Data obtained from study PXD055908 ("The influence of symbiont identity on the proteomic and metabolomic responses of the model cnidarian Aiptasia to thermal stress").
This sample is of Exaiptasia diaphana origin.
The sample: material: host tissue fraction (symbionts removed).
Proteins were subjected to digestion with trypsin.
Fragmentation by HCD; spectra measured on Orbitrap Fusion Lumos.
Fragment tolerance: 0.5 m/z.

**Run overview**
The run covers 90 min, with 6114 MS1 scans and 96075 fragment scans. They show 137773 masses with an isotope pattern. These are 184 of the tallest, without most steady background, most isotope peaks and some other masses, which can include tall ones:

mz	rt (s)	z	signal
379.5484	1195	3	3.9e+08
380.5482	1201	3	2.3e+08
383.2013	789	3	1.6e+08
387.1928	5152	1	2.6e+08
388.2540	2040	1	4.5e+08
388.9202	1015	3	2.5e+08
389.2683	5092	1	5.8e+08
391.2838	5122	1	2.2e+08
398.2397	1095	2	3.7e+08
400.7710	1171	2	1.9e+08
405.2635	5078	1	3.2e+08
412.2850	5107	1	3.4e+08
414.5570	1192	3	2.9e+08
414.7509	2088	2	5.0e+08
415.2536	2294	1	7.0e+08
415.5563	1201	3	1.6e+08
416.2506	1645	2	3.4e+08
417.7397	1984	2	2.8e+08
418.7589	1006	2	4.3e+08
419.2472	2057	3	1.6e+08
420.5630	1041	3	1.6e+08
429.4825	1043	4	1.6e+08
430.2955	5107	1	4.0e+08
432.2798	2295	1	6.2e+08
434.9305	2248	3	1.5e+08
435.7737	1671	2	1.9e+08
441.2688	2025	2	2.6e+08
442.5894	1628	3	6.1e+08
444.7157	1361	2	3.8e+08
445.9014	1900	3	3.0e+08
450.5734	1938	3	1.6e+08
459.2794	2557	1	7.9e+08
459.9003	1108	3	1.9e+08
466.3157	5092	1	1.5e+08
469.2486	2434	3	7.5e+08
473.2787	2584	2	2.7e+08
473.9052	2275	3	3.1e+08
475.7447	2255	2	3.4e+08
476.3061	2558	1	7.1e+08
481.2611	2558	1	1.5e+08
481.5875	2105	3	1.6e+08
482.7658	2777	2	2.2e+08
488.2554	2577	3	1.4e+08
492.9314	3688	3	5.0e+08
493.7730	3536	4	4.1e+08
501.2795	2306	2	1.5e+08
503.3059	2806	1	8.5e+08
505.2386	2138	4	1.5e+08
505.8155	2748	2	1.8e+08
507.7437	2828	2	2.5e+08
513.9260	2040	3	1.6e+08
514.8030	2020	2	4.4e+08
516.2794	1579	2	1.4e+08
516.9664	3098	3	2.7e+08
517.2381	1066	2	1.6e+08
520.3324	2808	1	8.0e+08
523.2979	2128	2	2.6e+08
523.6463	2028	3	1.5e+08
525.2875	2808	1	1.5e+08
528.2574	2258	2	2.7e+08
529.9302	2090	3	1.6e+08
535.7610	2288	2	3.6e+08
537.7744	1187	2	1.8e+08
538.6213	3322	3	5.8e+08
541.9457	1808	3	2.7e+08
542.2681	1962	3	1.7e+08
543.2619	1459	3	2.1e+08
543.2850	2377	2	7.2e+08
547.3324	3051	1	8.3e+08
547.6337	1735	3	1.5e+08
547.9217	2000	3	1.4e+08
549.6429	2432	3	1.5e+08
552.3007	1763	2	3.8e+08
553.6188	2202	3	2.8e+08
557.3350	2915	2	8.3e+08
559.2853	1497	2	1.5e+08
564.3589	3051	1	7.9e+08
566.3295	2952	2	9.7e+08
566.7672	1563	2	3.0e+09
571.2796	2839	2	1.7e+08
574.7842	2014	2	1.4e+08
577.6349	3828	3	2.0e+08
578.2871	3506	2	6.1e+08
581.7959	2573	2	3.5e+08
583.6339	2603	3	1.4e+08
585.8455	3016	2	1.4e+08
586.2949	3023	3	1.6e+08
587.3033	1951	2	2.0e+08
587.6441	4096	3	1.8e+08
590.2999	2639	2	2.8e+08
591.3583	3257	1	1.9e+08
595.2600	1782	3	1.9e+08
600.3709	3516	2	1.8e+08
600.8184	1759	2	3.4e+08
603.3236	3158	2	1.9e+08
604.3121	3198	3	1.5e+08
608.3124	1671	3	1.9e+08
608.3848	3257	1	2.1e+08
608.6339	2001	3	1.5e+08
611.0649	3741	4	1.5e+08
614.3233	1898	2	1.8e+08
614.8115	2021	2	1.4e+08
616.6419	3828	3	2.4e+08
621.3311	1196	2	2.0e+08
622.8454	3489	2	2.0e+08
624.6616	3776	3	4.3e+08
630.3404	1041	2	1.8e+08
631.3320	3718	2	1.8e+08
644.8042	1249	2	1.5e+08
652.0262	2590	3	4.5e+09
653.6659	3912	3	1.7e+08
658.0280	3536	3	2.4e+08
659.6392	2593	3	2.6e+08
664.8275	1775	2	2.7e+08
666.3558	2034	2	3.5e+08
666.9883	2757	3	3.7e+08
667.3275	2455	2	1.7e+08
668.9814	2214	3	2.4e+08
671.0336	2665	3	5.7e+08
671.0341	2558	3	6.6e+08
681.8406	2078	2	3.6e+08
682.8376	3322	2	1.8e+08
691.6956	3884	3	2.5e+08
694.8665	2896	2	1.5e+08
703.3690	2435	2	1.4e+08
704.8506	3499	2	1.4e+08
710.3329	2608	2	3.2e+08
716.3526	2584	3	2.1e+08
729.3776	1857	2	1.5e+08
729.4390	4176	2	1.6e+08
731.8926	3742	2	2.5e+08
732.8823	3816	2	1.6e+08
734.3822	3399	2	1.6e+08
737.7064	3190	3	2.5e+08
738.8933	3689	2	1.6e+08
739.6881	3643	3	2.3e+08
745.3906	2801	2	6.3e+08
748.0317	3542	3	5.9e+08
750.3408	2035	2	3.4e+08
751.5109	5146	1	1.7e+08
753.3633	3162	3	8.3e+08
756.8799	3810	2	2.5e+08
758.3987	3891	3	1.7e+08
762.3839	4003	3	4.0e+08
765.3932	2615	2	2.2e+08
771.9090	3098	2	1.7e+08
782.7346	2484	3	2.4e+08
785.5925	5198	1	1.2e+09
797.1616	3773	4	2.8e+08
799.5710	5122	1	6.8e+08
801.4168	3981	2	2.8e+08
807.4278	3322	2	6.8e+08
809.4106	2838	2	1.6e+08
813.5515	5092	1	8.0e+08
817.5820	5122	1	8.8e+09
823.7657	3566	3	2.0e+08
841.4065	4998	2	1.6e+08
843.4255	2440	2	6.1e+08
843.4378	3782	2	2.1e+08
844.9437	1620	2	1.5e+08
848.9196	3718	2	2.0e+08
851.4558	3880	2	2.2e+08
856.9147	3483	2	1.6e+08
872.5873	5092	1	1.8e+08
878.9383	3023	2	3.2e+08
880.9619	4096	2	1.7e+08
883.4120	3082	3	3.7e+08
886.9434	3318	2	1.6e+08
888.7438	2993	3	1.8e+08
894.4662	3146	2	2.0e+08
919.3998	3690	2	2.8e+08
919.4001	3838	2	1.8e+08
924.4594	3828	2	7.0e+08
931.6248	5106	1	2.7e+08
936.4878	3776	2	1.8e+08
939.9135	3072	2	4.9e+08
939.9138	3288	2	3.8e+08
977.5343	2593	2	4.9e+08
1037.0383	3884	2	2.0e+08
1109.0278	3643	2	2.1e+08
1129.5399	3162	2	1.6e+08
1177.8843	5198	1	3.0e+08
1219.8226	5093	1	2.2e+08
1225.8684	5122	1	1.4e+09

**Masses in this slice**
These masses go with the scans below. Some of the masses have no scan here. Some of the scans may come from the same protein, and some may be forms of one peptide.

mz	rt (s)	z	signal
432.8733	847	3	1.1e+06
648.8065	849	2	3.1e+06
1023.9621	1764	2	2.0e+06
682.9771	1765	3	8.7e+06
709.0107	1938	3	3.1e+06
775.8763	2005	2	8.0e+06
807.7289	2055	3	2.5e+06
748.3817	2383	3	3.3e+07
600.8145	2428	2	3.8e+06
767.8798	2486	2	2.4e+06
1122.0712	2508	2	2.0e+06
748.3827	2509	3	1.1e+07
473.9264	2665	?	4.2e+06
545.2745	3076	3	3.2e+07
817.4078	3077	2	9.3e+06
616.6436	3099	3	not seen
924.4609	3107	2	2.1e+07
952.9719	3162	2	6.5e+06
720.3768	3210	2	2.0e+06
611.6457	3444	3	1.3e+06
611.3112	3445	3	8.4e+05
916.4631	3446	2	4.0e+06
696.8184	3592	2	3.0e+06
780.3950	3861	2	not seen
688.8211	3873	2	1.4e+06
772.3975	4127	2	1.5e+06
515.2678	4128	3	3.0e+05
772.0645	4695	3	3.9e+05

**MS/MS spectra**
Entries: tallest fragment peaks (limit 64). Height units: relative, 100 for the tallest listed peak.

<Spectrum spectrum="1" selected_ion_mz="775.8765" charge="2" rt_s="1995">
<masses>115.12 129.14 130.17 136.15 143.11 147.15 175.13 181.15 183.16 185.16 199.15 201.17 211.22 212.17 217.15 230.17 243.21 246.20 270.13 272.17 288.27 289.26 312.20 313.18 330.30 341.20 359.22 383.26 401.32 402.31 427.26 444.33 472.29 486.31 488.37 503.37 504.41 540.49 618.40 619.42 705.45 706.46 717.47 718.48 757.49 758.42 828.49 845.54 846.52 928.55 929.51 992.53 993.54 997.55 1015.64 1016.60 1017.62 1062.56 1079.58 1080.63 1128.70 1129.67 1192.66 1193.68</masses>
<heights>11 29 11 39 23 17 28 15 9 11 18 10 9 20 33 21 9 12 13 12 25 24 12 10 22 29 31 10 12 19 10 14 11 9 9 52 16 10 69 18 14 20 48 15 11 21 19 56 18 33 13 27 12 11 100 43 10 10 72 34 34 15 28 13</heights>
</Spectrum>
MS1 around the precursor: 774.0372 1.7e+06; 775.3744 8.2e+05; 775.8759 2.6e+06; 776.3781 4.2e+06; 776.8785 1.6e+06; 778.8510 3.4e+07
Interpreted peaks: y1 (175.13), y2 (289.26), y3 (402.31), y4 (503.37), y5 (618.40), y6 (717.47), y7 (845.54), y8 (992.53), y9 (1079.58), y9²⁺ (540.49), y10 (1192.66), b2 (143.11), b3 (230.17), b4 (359.22), b5 (472.29), b7 (706.46), y2-NH3 (272.17), y4-NH3 (486.31), y7-NH3 (828.49), y9-NH3 (1062.56), b3-H2O (212.17), b4-H2O (341.20), a2 (115.12), a5 (444.33), y4+i (504.41), y5+i (619.42), y6+i (718.48), y7+i (846.52), y8+i (993.54), y9+i (1080.63), y10+i (1193.68)
Assignment: AASELSM(+15.99)QVDTLNR
Confidence in the match: very strong

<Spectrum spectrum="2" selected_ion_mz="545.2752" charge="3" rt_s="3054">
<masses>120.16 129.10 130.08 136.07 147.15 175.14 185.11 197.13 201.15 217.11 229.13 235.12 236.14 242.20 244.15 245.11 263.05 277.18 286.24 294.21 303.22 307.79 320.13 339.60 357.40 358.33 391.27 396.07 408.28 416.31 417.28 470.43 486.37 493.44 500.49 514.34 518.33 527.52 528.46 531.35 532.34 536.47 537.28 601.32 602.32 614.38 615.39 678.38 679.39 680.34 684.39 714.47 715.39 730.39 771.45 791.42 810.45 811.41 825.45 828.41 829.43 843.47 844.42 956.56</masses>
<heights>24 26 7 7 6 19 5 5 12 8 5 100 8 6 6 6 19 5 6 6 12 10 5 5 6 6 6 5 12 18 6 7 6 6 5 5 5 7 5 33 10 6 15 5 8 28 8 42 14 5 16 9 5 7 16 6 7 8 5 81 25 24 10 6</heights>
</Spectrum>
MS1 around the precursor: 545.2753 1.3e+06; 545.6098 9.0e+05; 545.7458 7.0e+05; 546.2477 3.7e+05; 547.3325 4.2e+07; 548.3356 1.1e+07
Interpreted peaks: y1 (175.14), y2 (303.22), y3 (416.31), y4 (531.35), y5 (678.38), y6 (791.42), y8²⁺ (518.33), b2 (242.20), b3 (357.40), b4 (470.43), b6 (714.47), b7 (843.47), b8 (956.56), b12²⁺ (730.39), y2-NH3 (286.24), y4-NH3 (514.34), b7-H2O (825.45), y3+i (417.28), y4+i (532.34), y5+i (679.39), b6+i (715.39), b7+i (844.42)
Assignment: IKDLEDEIM(+15.99)DLQR
Confidence in the match: very strong

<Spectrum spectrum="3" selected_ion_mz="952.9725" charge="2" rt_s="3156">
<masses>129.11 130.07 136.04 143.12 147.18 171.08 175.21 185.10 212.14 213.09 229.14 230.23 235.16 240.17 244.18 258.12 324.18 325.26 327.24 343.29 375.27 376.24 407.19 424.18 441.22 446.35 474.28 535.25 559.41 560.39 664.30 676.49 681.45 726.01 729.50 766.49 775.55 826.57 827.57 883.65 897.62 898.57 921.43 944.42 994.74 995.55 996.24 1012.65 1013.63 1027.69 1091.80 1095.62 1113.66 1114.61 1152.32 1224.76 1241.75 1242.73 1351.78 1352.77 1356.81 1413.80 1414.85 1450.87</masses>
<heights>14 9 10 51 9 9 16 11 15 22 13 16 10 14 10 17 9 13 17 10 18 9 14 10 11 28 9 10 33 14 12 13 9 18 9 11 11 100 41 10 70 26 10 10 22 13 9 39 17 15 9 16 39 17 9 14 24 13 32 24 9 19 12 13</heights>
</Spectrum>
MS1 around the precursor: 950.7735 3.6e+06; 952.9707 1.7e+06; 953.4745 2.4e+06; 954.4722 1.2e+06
Interpreted peaks: y1 (175.21), y3 (375.27), y4 (446.35), y5 (559.41), y7 (729.50), y8 (826.57), y9 (897.62), y10 (1012.65), y11 (1113.66), y12 (1241.75), y13 (1356.81), y14 (1413.80), b1 (171.08), b2 (258.12), b6 (664.30), y12-NH3 (1224.76), b2-H2O (240.17), b3-H2O (327.24), b4-H2O (474.28), a1 (143.12), a2 (230.23), y5+i (560.39), y8+i (827.57), y9+i (898.57), y10+i (1013.63), y11+i (1114.61), y12+i (1242.73), y14+i (1414.85)
Assignment: (+57.02)-LSSM(+15.99)GDQTDAPGIIASLR
Confidence in the match: strong

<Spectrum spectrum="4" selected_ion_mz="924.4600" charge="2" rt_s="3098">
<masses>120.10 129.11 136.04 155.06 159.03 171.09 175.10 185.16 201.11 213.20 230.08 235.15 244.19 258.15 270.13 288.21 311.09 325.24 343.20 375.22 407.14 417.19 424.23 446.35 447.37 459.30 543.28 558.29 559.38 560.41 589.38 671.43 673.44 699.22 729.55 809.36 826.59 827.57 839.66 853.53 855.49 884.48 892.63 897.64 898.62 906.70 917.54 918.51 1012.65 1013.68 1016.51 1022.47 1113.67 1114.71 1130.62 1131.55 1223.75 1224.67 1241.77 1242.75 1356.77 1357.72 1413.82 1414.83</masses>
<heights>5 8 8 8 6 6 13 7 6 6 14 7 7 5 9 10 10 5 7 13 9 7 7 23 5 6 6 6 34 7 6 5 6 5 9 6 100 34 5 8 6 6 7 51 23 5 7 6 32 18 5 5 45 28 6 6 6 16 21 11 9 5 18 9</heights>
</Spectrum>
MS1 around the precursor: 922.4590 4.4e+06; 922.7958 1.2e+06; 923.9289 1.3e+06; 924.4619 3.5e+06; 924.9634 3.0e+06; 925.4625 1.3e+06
Relative to scan 3, the neutral mass is about 57.02 Da lighter. The peaks in common include that scan's y7, y8, y9, y10, y11, y12, y13 and y14. Shifted by that mass: scan 3's b2 to 201.11.
Interpreted peaks: y1 (175.10), y3 (375.22), y4 (446.35), y5 (559.38), y7 (729.55), y8 (826.59), y9 (897.64), y10 (1012.65), y11 (1113.67), y12 (1241.77), y13 (1356.77), y14 (1413.82), b2 (201.11), b10 (1022.47), y12-H2O (1223.75), y12-NH3 (1224.67), b3-H2O (270.13), b4-H2O (417.19), b6-H2O (589.38), a4 (407.14), b3 or y2 (288.21), y4+i (447.37), y5+i (560.41), y8+i (827.57), y9+i (898.62), y10+i (1013.68), y11+i (1114.71), y12+i (1242.75), y13+i (1357.72), y14+i (1414.83)
Assignment: LSSM(+15.99)GDQTDAPGIIASLR
Confidence in the match: very strong

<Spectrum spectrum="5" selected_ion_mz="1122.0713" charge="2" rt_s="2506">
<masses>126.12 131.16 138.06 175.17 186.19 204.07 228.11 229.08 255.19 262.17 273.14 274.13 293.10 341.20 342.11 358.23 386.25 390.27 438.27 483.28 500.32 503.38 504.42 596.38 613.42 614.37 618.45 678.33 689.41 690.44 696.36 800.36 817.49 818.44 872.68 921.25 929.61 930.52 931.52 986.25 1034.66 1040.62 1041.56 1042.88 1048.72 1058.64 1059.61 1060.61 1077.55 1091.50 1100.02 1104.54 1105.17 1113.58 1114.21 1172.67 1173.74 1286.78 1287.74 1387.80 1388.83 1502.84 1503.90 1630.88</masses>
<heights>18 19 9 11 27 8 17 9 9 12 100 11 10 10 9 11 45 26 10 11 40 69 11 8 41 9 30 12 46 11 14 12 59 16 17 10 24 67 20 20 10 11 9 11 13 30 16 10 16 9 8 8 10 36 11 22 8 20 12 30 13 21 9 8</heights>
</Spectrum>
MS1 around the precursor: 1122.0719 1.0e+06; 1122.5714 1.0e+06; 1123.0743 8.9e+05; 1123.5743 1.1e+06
Interpreted peaks: y1 (175.17), y2 (262.17), y3 (390.27), y4 (503.38), y5 (618.45), y6 (689.41), y7 (817.49), y8 (930.52), y9 (1058.64), y10 (1172.67), y11 (1286.78), y12 (1387.80), y13 (1502.84), y14 (1630.88), y15²⁺ (872.68), y17²⁺ (986.25), b2 (273.14), b3 (386.25), b4 (500.32), b5 (613.42), y7-NH3 (800.36), y9-H2O (1040.62), b2-H2O (255.19), b4-NH3 (483.28), b5-NH3 (596.38), a1 (131.16), a3 (358.23), y16²⁺ or a8 (929.61), y4+i (504.42), b5+i (614.37), y6+i (690.44), y7+i (818.44), y8+i (931.52), y9-H2O+i (1041.56), y9+i (1059.61), y10+i (1173.74), y11+i (1287.74), y12+i (1388.83), y13+i (1503.90)
Assignment: (+57.02)-TNINLQDTNNKLQADIQSR
Confidence in the match: strong

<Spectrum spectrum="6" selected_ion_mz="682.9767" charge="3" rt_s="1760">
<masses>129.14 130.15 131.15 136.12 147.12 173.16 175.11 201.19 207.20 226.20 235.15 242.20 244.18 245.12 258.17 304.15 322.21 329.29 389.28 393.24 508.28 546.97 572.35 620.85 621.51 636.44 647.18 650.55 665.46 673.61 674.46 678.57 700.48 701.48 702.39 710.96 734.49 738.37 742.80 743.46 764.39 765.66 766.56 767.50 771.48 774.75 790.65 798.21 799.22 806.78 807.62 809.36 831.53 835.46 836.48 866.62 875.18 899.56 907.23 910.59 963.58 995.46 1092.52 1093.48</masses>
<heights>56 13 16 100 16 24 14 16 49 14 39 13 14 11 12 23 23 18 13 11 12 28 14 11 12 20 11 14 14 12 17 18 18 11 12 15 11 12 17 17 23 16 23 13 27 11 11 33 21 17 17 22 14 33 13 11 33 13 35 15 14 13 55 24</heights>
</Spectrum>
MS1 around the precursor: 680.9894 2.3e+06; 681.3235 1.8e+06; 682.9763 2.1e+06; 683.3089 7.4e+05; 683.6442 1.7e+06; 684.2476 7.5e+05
Interpreted peaks: y1 (175.11), y3 (393.24), y4 (508.28), y5 (636.44), y6 (764.39), y7 (835.46), y8 (963.58), y10²⁺ (620.85), y11²⁺ (678.57), y12²⁺ (742.80), y15²⁺ (907.23), b2 (235.15), b3 (322.21), b3-H2O (304.15), a2 (207.20), Imm-Y (136.12), y7+i (836.48)
Assignment: YASLQEDYNKAQQDM(+15.99)AR
Confidence in the match: very strong

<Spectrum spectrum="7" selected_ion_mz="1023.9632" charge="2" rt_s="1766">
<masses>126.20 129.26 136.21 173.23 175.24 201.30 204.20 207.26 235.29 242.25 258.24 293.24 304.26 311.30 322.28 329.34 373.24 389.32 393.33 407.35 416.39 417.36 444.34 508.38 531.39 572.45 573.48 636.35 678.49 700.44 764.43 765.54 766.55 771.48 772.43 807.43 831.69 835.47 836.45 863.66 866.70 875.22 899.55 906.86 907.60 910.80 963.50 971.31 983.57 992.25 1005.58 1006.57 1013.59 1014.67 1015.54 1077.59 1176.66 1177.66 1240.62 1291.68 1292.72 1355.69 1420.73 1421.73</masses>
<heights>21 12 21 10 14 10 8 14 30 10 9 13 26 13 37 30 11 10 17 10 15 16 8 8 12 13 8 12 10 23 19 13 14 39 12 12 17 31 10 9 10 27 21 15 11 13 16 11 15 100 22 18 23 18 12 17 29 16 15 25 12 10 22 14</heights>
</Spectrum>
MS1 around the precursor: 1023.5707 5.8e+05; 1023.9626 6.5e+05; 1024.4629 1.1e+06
Same neutral mass as scan 6, at another charge and at about the same time. Recurring here: scan 6's y1, y3, y4, y5, y6, y7, y8 and y11²⁺.
Interpreted peaks: y1 (175.24), y3 (393.33), y4 (508.38), y5 (636.35), y6 (764.43), y7 (835.47), y8 (963.50), y9 (1077.59), y10 (1240.62), y11 (1355.69), y11²⁺ (678.49), y14²⁺ (863.66), b2 (235.29), b3 (322.28), b7 (807.43), b3-H2O (304.26), b4-H2O (417.36), a2 (207.26), a4 (407.35), y7+i (836.45)
Assignment: YASLQEDYNKAQQDM(+15.99)AR
Confidence in the match: very strong

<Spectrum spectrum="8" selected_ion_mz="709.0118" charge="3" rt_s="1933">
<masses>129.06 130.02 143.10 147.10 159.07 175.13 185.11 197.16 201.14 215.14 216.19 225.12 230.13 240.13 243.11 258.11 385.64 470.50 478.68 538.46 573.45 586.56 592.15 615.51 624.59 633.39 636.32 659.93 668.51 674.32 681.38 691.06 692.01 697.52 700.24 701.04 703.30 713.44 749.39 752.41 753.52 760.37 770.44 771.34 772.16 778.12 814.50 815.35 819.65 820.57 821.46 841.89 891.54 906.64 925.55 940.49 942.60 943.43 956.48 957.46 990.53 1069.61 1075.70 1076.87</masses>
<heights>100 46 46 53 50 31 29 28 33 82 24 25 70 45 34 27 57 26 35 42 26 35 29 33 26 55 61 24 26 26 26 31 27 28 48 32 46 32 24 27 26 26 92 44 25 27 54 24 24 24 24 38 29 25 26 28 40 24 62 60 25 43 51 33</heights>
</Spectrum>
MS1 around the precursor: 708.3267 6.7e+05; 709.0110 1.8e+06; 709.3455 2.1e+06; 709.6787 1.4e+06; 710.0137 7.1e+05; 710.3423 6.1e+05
Interpreted peaks: y1 (147.10), y5 (633.39), y6 (770.44), y7 (956.48), y8 (1069.61), y9²⁺ (592.15), y11²⁺ (713.44), y12²⁺ (778.12), y13²⁺ (841.89), y14²⁺ (906.64), b2 (243.11), b15²⁺ (925.55), y6-H2O (752.41), b2-H2O (225.12), a2 (215.14), p-H2O³⁺ (703.30), Imm-W (159.07), y6+i (771.34)
Assignment: ELAEKEDQILWHENNEK
Confidence in the match: very strong

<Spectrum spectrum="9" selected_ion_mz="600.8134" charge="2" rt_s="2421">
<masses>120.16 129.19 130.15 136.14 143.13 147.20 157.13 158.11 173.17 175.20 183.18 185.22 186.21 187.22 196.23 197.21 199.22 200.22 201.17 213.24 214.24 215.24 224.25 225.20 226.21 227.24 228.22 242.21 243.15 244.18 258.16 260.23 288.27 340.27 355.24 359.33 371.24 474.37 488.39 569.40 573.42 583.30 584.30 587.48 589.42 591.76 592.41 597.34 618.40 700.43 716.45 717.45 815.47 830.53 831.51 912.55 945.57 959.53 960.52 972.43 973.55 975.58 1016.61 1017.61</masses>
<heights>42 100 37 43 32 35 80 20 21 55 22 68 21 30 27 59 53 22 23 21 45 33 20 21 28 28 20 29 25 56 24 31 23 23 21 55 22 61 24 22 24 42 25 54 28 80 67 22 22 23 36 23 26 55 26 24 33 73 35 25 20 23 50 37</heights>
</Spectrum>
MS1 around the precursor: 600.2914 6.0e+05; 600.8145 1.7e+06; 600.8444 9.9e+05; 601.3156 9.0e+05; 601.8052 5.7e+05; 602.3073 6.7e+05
Interpreted peaks: y1 (175.20), y2 (288.27), y3 (359.33), y4 (474.37), y5 (587.48), y6 (716.45), y7 (830.53), y8 (959.53), b2 (242.21), b3 (371.24), y1-H2O (157.13), y5-H2O (569.40), b2-H2O (224.25), b2-NH3 (225.20), b5-NH3 (597.34), a2 (214.24), p-H2O²⁺ (591.76), y7+i (831.51), y8+i (960.52)
Assignment: QLENEIDALR
Confidence in the match: very strong

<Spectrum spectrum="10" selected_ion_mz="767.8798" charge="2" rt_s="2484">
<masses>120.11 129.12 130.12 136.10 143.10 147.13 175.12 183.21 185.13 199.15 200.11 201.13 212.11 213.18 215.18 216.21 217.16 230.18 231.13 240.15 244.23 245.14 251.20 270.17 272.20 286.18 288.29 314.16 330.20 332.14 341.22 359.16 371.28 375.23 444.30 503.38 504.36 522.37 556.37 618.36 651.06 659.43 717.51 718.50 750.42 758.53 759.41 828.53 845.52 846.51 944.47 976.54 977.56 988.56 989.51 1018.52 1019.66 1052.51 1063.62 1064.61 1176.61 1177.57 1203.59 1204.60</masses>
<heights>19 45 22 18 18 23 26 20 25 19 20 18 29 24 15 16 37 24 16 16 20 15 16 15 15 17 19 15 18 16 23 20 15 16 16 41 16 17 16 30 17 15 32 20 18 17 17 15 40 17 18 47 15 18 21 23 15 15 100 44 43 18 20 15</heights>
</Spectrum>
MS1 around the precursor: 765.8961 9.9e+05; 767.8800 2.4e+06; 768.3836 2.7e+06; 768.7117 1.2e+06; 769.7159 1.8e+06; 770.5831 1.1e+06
Compared with scan 1, this peptide measures about 15.99 Da lighter. Recurring here: that scan's b2, b3, b4, y1, y4, y5, y6 and y7. Shifted by that mass: scan 1's y8 to 976.54, y9 to 1063.62, y10 to 1176.61.
Interpreted peaks: y1 (175.12), y4 (503.38), y5 (618.36), y6 (717.51), y7 (845.52), y8 (976.54), y9 (1063.62), y10 (1176.61), b2 (143.10), b3 (230.18), b4 (359.16), y2-NH3 (272.20), b3-H2O (212.11), b4-H2O (341.22), a5 (444.30), y4+i (504.36), y7+i (846.51), y8+i (977.56), y9+i (1064.61), y10+i (1177.57)
Assignment: AASELSMQVDTLNR
Confidence in the match: very strong

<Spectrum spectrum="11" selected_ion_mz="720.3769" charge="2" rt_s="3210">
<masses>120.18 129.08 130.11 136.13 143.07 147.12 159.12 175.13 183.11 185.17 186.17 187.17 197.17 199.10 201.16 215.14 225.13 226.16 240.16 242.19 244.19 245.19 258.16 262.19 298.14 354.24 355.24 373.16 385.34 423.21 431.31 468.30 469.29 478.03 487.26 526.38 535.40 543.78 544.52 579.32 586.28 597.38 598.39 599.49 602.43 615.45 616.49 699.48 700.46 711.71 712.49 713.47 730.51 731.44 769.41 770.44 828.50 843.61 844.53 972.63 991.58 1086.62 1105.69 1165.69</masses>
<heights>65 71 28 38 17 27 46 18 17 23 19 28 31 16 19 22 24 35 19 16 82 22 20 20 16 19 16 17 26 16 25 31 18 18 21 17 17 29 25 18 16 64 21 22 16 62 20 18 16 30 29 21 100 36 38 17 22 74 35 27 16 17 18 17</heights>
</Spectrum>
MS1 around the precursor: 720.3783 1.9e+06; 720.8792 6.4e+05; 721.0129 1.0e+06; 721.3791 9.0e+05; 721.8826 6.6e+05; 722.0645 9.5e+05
Interpreted peaks: y1 (147.12), y3 (431.31), y4 (544.52), y5 (615.45), y6 (730.51), y7 (843.61), y8 (972.63), y9 (1086.62), b2 (225.13), b3 (354.24), b4 (468.30), b5 (597.38), b10 (1165.69), y4-H2O (526.38), b5-H2O (579.32), b9-H2O (991.58), a2 (197.17), p-H2O²⁺ (711.71), b5+i (598.39), y5+i (616.49), y6+i (731.44), y7+i (844.53)
Assignment: (-17.03)-QLENEIDALRQK
Confidence in the match: very strong

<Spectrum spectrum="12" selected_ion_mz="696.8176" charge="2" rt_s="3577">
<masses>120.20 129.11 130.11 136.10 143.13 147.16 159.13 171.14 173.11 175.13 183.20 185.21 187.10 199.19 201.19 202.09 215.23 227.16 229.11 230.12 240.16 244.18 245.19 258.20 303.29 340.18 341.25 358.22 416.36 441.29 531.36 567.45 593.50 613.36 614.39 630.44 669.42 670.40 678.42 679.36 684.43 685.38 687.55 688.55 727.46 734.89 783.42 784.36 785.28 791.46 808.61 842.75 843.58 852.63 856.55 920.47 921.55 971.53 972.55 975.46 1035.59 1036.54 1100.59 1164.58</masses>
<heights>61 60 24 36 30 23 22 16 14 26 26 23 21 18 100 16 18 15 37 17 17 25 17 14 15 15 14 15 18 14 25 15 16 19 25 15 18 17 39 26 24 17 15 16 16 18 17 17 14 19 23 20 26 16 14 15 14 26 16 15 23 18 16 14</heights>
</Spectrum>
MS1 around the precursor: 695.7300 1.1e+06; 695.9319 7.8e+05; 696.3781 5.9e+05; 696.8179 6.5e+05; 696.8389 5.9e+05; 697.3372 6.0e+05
Compared with scan 2, this peptide measures about 241.18 Da lighter. The peaks in common include scan 2's y1, y2, y3, y4, y5 and y6. Shifted by that mass: scan 2's b4 to 229.11 (b2 here).
Interpreted peaks: y1 (175.13), y2 (303.29), y3 (416.36), y4 (531.36), y5 (678.42), y6 (791.46), y7 (920.47), y8 (1035.59), y9 (1164.58), b2 (229.11), b3 (358.22), b3-H2O (340.18), a2 (201.19), y8+i (1036.54)
Assignment: DLEDEIM(+15.99)DLQR
Confidence in the match: very strong

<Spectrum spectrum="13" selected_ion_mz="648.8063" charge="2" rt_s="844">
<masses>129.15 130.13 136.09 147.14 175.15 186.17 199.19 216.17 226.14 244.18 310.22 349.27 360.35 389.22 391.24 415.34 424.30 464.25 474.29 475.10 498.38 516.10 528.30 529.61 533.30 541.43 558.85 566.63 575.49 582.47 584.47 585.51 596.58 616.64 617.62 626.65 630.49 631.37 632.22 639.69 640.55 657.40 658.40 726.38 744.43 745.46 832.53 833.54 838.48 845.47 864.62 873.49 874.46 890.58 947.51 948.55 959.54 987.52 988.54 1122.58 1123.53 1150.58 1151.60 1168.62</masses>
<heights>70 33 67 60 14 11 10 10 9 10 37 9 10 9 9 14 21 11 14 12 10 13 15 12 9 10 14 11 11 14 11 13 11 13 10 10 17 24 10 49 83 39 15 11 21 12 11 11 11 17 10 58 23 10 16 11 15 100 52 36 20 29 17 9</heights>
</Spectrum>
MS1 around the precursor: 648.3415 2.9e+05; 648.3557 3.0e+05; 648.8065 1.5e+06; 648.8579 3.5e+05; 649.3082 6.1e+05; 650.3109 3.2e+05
Interpreted peaks: y1 (147.14), y2 (310.22), y3 (424.30), b3 (415.34), b4 (528.30), b5 (657.40), b6 (744.43), b7 (873.49), b8 (987.52), b9 (1150.58), b6-H2O (726.38), a1 (129.15), a7 (845.47), a8 (959.54), a9 or y9-H2O (1122.58), p-H2O²⁺ (639.69), Imm-Y (136.09), b5+i (658.40), b6+i (745.46), b7+i (874.46), b8+i (988.54), b9+i (1151.60)
Assignment: REELESENYK
Confidence in the match: very strong

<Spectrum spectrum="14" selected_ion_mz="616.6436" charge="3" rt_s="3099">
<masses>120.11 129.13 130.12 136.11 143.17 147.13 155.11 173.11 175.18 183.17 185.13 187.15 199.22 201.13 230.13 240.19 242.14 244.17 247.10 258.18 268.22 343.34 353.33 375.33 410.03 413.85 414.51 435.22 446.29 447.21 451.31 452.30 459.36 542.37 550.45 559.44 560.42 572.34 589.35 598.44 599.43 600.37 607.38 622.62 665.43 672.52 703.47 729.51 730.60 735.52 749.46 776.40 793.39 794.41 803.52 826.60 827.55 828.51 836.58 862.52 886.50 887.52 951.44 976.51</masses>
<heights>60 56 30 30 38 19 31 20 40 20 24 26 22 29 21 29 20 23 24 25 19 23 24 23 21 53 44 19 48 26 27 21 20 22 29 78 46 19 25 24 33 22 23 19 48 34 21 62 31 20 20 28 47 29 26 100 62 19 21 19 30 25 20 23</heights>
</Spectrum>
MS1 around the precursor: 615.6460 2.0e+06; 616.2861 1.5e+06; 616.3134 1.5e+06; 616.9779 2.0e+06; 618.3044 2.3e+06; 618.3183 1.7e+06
Same neutral mass as scan 4, in a different charge state and at about the same time. Recurring here: scan 4's b2, y1, y3, y4, y5, y7 and y8.
Interpreted peaks: y1 (175.18), y3 (375.33), y4 (446.29), y5 (559.44), y6 (672.52), y7 (729.51), y8 (826.60), y8²⁺ (413.85), b2 (201.13), b4 (435.22), b6 (607.38), b9 (951.44), y5-NH3 (542.37), b2-H2O (183.17), a2 (173.11), y7+i (730.60), y8+i (827.55)
Assignment: LSSM(+15.99)GDQTDAPGIIASLR
Confidence in the match: very strong

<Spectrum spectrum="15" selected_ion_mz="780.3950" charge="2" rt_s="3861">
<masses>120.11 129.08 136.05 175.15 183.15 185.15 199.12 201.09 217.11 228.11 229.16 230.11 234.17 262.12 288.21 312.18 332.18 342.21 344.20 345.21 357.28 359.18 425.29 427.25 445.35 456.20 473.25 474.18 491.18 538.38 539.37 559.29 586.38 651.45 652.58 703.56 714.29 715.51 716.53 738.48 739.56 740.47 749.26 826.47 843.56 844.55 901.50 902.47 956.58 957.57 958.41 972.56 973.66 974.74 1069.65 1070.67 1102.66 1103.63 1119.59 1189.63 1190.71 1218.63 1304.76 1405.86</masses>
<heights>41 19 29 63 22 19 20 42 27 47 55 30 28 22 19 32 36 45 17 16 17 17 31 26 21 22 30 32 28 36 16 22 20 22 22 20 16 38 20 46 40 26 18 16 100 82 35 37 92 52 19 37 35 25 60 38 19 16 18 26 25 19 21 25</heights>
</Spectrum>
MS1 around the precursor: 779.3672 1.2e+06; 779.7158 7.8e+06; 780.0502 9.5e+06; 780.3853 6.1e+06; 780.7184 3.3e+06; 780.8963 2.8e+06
Interpreted peaks: y1 (175.15), y2 (288.21), y3 (359.18), y4 (473.25), y5 (586.38), y6 (715.51), y7 (843.56), y8 (956.58), y9 (1069.65), b2 (230.11), b3 (344.20), b4 (491.18), y3-NH3 (342.21), y4-NH3 (456.20), y7-NH3 (826.47), b4-NH3 (474.18), y6+i (716.53), y8+i (957.57), y9+i (1070.67)
Assignment: DNNM(+15.99)LIQELNALR
Confidence in the match: very strong

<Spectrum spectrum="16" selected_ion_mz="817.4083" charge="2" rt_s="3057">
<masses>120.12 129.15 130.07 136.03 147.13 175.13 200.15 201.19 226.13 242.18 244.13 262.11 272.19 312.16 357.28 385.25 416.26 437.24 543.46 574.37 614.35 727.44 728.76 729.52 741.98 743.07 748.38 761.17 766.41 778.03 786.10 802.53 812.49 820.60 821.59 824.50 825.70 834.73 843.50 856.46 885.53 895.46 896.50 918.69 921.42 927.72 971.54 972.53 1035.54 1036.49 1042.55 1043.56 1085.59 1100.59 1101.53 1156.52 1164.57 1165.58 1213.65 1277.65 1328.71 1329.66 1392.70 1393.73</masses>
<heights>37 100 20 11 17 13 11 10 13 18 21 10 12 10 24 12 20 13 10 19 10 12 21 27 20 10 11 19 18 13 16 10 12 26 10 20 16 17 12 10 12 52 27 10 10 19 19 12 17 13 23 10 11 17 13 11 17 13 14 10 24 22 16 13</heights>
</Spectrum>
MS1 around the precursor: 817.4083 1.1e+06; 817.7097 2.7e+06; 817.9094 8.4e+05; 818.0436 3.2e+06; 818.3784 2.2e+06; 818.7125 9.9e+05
The same neutral mass as scan 2, at another charge and at about the same time. Shared peaks include that scan's b2, b3, b7, y1 and y3.
Interpreted peaks: y1 (175.13), y3 (416.26), y8 (1035.54), y9 (1164.57), y10 (1277.65), y11 (1392.70), y12²⁺ (761.17), b2 (242.18), b3 (357.28), b7 (843.50), b9-H2O (1085.59), y8+i (1036.49), y9+i (1165.58), y11+i (1393.73)
Assignment: IKDLEDEIM(+15.99)DLQR
Confidence in the match: strong

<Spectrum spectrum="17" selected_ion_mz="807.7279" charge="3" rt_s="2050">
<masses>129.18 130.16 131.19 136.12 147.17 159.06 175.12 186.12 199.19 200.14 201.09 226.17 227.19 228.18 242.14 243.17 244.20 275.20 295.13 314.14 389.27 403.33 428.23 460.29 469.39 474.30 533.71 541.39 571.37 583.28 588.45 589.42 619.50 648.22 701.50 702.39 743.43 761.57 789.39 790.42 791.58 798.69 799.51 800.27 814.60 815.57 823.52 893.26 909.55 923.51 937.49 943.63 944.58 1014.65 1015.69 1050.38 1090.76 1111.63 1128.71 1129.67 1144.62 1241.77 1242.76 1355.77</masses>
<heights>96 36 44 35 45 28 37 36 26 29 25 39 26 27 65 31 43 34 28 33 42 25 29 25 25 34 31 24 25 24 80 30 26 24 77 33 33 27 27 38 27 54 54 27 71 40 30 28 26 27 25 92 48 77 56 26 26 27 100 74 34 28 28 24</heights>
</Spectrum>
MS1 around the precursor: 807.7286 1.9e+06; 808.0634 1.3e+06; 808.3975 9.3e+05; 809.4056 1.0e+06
Interpreted peaks: y1 (147.17), y2 (275.20), y3 (403.33), y4 (474.30), y5 (588.45), y6 (701.50), y7 (814.60), y8 (943.63), y9 (1014.65), y10 (1128.71), y11 (1241.77), y12 (1355.77), y16²⁺ (893.26), y19²⁺ (1090.76), b2 (242.14), b3 (389.27), b7 (823.52), b8 (937.49), b8²⁺ (469.39), y1-H2O (129.18), y5-NH3 (571.37), y10-NH3 (1111.63), y5+i (589.42), y6+i (702.39), y7+i (815.57), y8+i (944.58), y9+i (1015.69), y10+i (1129.67)
Assignment: LQM(+15.99)M(+15.99)TGENENLNAELINAQKK
Confidence in the match: very strong

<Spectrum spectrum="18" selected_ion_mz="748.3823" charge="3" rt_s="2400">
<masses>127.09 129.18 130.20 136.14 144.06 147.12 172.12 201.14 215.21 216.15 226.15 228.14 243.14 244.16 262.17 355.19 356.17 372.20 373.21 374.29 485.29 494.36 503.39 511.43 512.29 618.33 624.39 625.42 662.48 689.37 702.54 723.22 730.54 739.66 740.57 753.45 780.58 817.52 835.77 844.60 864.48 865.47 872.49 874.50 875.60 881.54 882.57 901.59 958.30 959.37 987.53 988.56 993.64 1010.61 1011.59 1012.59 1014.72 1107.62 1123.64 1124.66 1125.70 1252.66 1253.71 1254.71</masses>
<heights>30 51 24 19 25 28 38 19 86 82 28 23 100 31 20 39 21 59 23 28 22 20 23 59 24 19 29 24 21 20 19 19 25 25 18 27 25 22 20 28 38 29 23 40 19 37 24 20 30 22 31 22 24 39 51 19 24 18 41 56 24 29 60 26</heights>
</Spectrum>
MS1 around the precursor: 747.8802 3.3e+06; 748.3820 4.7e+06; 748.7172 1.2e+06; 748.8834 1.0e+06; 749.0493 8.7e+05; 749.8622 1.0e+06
Interpreted peaks: none made
Assignment: unidentified

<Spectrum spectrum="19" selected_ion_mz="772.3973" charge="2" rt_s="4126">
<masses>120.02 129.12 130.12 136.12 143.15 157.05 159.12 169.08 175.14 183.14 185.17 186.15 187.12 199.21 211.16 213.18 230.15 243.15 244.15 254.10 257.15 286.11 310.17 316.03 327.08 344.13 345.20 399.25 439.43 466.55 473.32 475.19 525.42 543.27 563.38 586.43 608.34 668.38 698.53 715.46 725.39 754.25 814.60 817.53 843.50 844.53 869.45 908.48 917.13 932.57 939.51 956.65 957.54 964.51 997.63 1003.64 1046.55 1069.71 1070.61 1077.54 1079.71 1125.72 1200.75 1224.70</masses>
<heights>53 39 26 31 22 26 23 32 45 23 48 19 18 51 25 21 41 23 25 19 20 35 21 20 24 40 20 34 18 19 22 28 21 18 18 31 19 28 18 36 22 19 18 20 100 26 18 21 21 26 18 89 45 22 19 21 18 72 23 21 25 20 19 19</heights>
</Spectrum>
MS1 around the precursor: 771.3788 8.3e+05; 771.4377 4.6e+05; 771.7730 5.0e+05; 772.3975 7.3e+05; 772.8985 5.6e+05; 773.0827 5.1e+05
Against scan 15, the neutral mass is about 16.00 Da lighter. Recurring here: that scan's b3, y1, y4, y5, y6, y7, y8 and y9. Shifted by that mass: that scan's b4 to 475.19.
Interpreted peaks: y1 (175.14), y4 (473.32), y5 (586.43), y6 (715.46), y7 (843.50), y8 (956.65), y9 (1069.71), y10 (1200.75), b2 (230.15), b3 (344.13), b4 (475.19), b2-NH3 (213.18), b3-NH3 (327.08), y7+i (844.53), y8+i (957.54), y9+i (1070.61)
Assignment: DNNMLIQELNALR
Confidence in the match: very strong

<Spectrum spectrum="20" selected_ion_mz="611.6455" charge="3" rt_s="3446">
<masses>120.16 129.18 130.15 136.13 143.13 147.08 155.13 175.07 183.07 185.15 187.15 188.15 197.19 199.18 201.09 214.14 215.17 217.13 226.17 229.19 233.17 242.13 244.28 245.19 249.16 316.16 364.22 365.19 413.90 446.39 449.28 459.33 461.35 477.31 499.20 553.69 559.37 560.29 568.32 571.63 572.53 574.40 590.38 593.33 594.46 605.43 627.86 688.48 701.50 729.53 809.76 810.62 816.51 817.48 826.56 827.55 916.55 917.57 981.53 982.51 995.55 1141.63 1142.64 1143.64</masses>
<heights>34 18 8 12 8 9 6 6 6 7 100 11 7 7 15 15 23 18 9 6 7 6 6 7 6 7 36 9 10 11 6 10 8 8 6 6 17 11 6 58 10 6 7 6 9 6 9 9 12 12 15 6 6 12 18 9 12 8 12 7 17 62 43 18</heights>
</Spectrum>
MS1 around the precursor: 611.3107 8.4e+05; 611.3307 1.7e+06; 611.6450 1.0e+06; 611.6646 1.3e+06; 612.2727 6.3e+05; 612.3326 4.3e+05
Interpreted peaks: y1 (175.07), y4 (446.39), y5 (559.37), y7 (729.53), y8 (826.56), y8²⁺ (413.90), y9²⁺ (449.28), y16²⁺ (816.51), b2 (201.09), y10-NH3 (995.55), b2-H2O (183.07), b9-H2O²⁺ (459.33), b12-H2O²⁺ (571.63), p-H2O³⁺ (605.43), y8+i (827.55)
Assignment: LSSMGDQTDAPGIIASLR with an M+1 precursor
Confidence in the match: strong

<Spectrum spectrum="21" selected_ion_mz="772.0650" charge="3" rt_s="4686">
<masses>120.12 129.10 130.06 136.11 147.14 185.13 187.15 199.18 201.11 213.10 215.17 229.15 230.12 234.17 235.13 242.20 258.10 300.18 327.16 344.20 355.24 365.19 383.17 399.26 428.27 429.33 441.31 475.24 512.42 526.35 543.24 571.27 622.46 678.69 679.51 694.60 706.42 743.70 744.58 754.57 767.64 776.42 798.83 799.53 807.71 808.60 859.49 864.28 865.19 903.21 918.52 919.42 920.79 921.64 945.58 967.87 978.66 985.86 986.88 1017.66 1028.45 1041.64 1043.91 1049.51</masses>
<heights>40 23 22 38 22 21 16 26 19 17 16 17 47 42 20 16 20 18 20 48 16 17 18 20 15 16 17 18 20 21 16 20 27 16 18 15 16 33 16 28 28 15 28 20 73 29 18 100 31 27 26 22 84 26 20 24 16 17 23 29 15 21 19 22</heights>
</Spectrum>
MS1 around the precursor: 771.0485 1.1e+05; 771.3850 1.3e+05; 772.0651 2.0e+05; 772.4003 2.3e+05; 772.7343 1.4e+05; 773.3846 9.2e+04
Against scan 19, the neutral mass is about 770.39 Da heavier. The peaks in common include scan 19's b2, b3 and b4. Moved by the same mass: scan 19's y1 to 945.58 (y8 here).
Interpreted peaks: y1 (147.14), y2 (234.17), y8 (945.58), y11²⁺ (622.46), y13²⁺ (743.70), y14²⁺ (807.71), y15²⁺ (864.28), y16²⁺ (920.79), b2 (230.12), b3 (344.20), b4 (475.24), y1-H2O (129.10), b2-NH3 (213.10), b3-NH3 (327.16), b5-NH3 (571.27), b13-H2O²⁺ (754.57)
Assignment: DNNMLIQELNALRQQLADSK
Confidence in the match: very strong

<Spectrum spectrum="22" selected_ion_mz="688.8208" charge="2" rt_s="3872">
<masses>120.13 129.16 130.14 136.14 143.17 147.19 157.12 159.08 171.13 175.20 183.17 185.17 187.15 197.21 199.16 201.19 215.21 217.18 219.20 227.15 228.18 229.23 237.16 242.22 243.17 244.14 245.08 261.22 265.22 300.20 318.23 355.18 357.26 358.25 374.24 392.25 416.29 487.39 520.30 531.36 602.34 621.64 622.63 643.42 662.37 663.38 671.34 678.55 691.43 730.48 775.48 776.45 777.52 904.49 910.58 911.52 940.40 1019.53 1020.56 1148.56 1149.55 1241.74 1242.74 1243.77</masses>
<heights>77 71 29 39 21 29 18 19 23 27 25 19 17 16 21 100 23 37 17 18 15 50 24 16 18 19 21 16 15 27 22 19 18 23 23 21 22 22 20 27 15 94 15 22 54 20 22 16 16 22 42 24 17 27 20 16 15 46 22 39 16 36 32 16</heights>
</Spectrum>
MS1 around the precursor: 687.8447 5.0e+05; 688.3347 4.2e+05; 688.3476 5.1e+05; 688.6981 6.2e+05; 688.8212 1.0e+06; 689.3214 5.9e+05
Relative to scan 12, this peptide measures about 15.99 Da lighter. The peaks in common include that scan's b2, b3, y1, y3 and y4. Shifted by that mass: scan 12's y5 to 662.37, y6 to 775.48, y7 to 904.49, y8 to 1019.53, y9 to 1148.56.
Interpreted peaks: y1 (175.20), y3 (416.29), y4 (531.36), y5 (662.37), y6 (775.48), y7 (904.49), y8 (1019.53), y9 (1148.56), b2 (229.23), b3 (358.25), b5 (602.34), y1-H2O (157.12), a2 (201.19), y5+i (663.38), y6+i (776.45), y8+i (1020.56), y9+i (1149.55)
Assignment: DLEDEIMDLQR
Confidence in the match: very strong

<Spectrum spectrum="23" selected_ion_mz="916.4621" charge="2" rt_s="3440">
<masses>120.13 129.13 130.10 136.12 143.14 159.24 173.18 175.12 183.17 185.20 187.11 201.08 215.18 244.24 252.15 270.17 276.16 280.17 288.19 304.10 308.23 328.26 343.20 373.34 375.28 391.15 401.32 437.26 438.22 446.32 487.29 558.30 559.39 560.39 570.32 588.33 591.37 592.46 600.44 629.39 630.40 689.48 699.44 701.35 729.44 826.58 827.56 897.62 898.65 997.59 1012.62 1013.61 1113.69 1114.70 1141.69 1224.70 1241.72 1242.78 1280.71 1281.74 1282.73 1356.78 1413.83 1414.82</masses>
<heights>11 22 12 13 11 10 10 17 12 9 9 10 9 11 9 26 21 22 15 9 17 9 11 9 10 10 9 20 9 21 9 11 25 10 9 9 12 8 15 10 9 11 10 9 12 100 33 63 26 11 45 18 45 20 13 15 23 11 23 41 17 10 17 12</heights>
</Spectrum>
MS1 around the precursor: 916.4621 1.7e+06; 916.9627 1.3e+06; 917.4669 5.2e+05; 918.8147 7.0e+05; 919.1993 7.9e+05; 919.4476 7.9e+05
Compared with scan 4, this peptide measures about 16.00 Da lighter. Shared peaks include scan 4's y7, y8, y9, y10, y11, y12, y13 and y14.
Interpreted peaks: y1 (175.12), y3 (375.28), y4 (446.32), y5 (559.39), y7 (729.44), y8 (826.58), y9 (897.62), y10 (1012.62), y11 (1113.69), y12 (1241.72), y13 (1356.78), y14 (1413.83), b2 (201.08), b6 (591.37), y12-NH3 (1224.70), b2-H2O (183.17), b3-H2O (270.17), b4-H2O (401.32), b7-H2O (701.35), a2 (173.18), a4 (391.15), b3 or y2 (288.19), y5+i (560.39), y8+i (827.56), y9+i (898.65), y10+i (1013.61), y11+i (1114.70), y12+i (1242.78), y14+i (1414.82)
Assignment: LSSMGDQTDAPGIIASLR
Confidence in the match: very strong

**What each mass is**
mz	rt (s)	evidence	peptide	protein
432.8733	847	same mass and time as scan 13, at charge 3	REELESENYK	Uncharacterized protein (A0A913WWE5)
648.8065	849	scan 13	REELESENYK	Uncharacterized protein (A0A913WWE5)
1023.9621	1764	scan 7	YASLQEDYNKAQQDM(+15.99)AR	Uncharacterized protein (A0A913WWE5)
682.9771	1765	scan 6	YASLQEDYNKAQQDM(+15.99)AR	Uncharacterized protein (A0A913WWE5)
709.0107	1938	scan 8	ELAEKEDQILWHENNEK	Uncharacterized protein (A0A913WWE5)
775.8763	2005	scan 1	AASELSM(+15.99)QVDTLNR	Uncharacterized protein (A0A913WWE5)
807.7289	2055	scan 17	LQM(+15.99)M(+15.99)TGENENLNAELINAQKK	Uncharacterized protein (A0A913WWE5)
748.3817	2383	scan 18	not assigned	-
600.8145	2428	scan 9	QLENEIDALR	Uncharacterized protein (A0A913WWE5)
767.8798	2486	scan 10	AASELSMQVDTLNR	Uncharacterized protein (A0A913WWE5)
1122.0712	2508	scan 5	(+57.02)-TNINLQDTNNKLQADIQSR	Uncharacterized protein (A0A913WWE5)
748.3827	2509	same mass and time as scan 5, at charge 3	(+57.02)-TNINLQDTNNKLQADIQSR	Uncharacterized protein (A0A913WWE5)
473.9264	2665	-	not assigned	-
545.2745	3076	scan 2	IKDLEDEIM(+15.99)DLQR	Uncharacterized protein (A0A913WWE5)
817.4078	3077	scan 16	IKDLEDEIM(+15.99)DLQR	Uncharacterized protein (A0A913WWE5)
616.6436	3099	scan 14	LSSM(+15.99)GDQTDAPGIIASLR	Uncharacterized protein (A0A913WWE5)
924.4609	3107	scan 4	LSSM(+15.99)GDQTDAPGIIASLR	Uncharacterized protein (A0A913WWE5)
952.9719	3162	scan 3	(+57.02)-LSSM(+15.99)GDQTDAPGIIASLR	Uncharacterized protein (A0A913WWE5)
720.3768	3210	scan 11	(-17.03)-QLENEIDALRQK	Uncharacterized protein (A0A913WWE5)
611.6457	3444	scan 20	LSSMGDQTDAPGIIASLR with an M+1 precursor	Uncharacterized protein (A0A913WWE5)
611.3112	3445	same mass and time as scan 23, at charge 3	LSSMGDQTDAPGIIASLR	Uncharacterized protein (A0A913WWE5)
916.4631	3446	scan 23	LSSMGDQTDAPGIIASLR	Uncharacterized protein (A0A913WWE5)
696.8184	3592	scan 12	DLEDEIM(+15.99)DLQR	Uncharacterized protein (A0A913WWE5)
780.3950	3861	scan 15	DNNM(+15.99)LIQELNALR	Uncharacterized protein (A0A913WWE5)
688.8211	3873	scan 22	DLEDEIMDLQR	Uncharacterized protein (A0A913WWE5)
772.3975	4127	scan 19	DNNMLIQELNALR	Uncharacterized protein (A0A913WWE5)
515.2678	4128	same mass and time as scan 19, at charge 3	DNNMLIQELNALR	Uncharacterized protein (A0A913WWE5)
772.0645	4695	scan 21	DNNMLIQELNALRQQLADSK	Uncharacterized protein (A0A913WWE5)

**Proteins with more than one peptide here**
- Scans 1, 2, 3, 4, 5, 6, 7, 8, 9, 10, 11, 12, 13, 14, 15, 16, 17, 19, 20, 21, 22 and 23: 13 peptides of Uncharacterized protein (A0A913WWE5). These scans cover residues 1668-1686, 1690-1702, 1711-1728, 1737-1756, 1759-1768, 1780-1817 and 1842-1884 of its 2825 residues.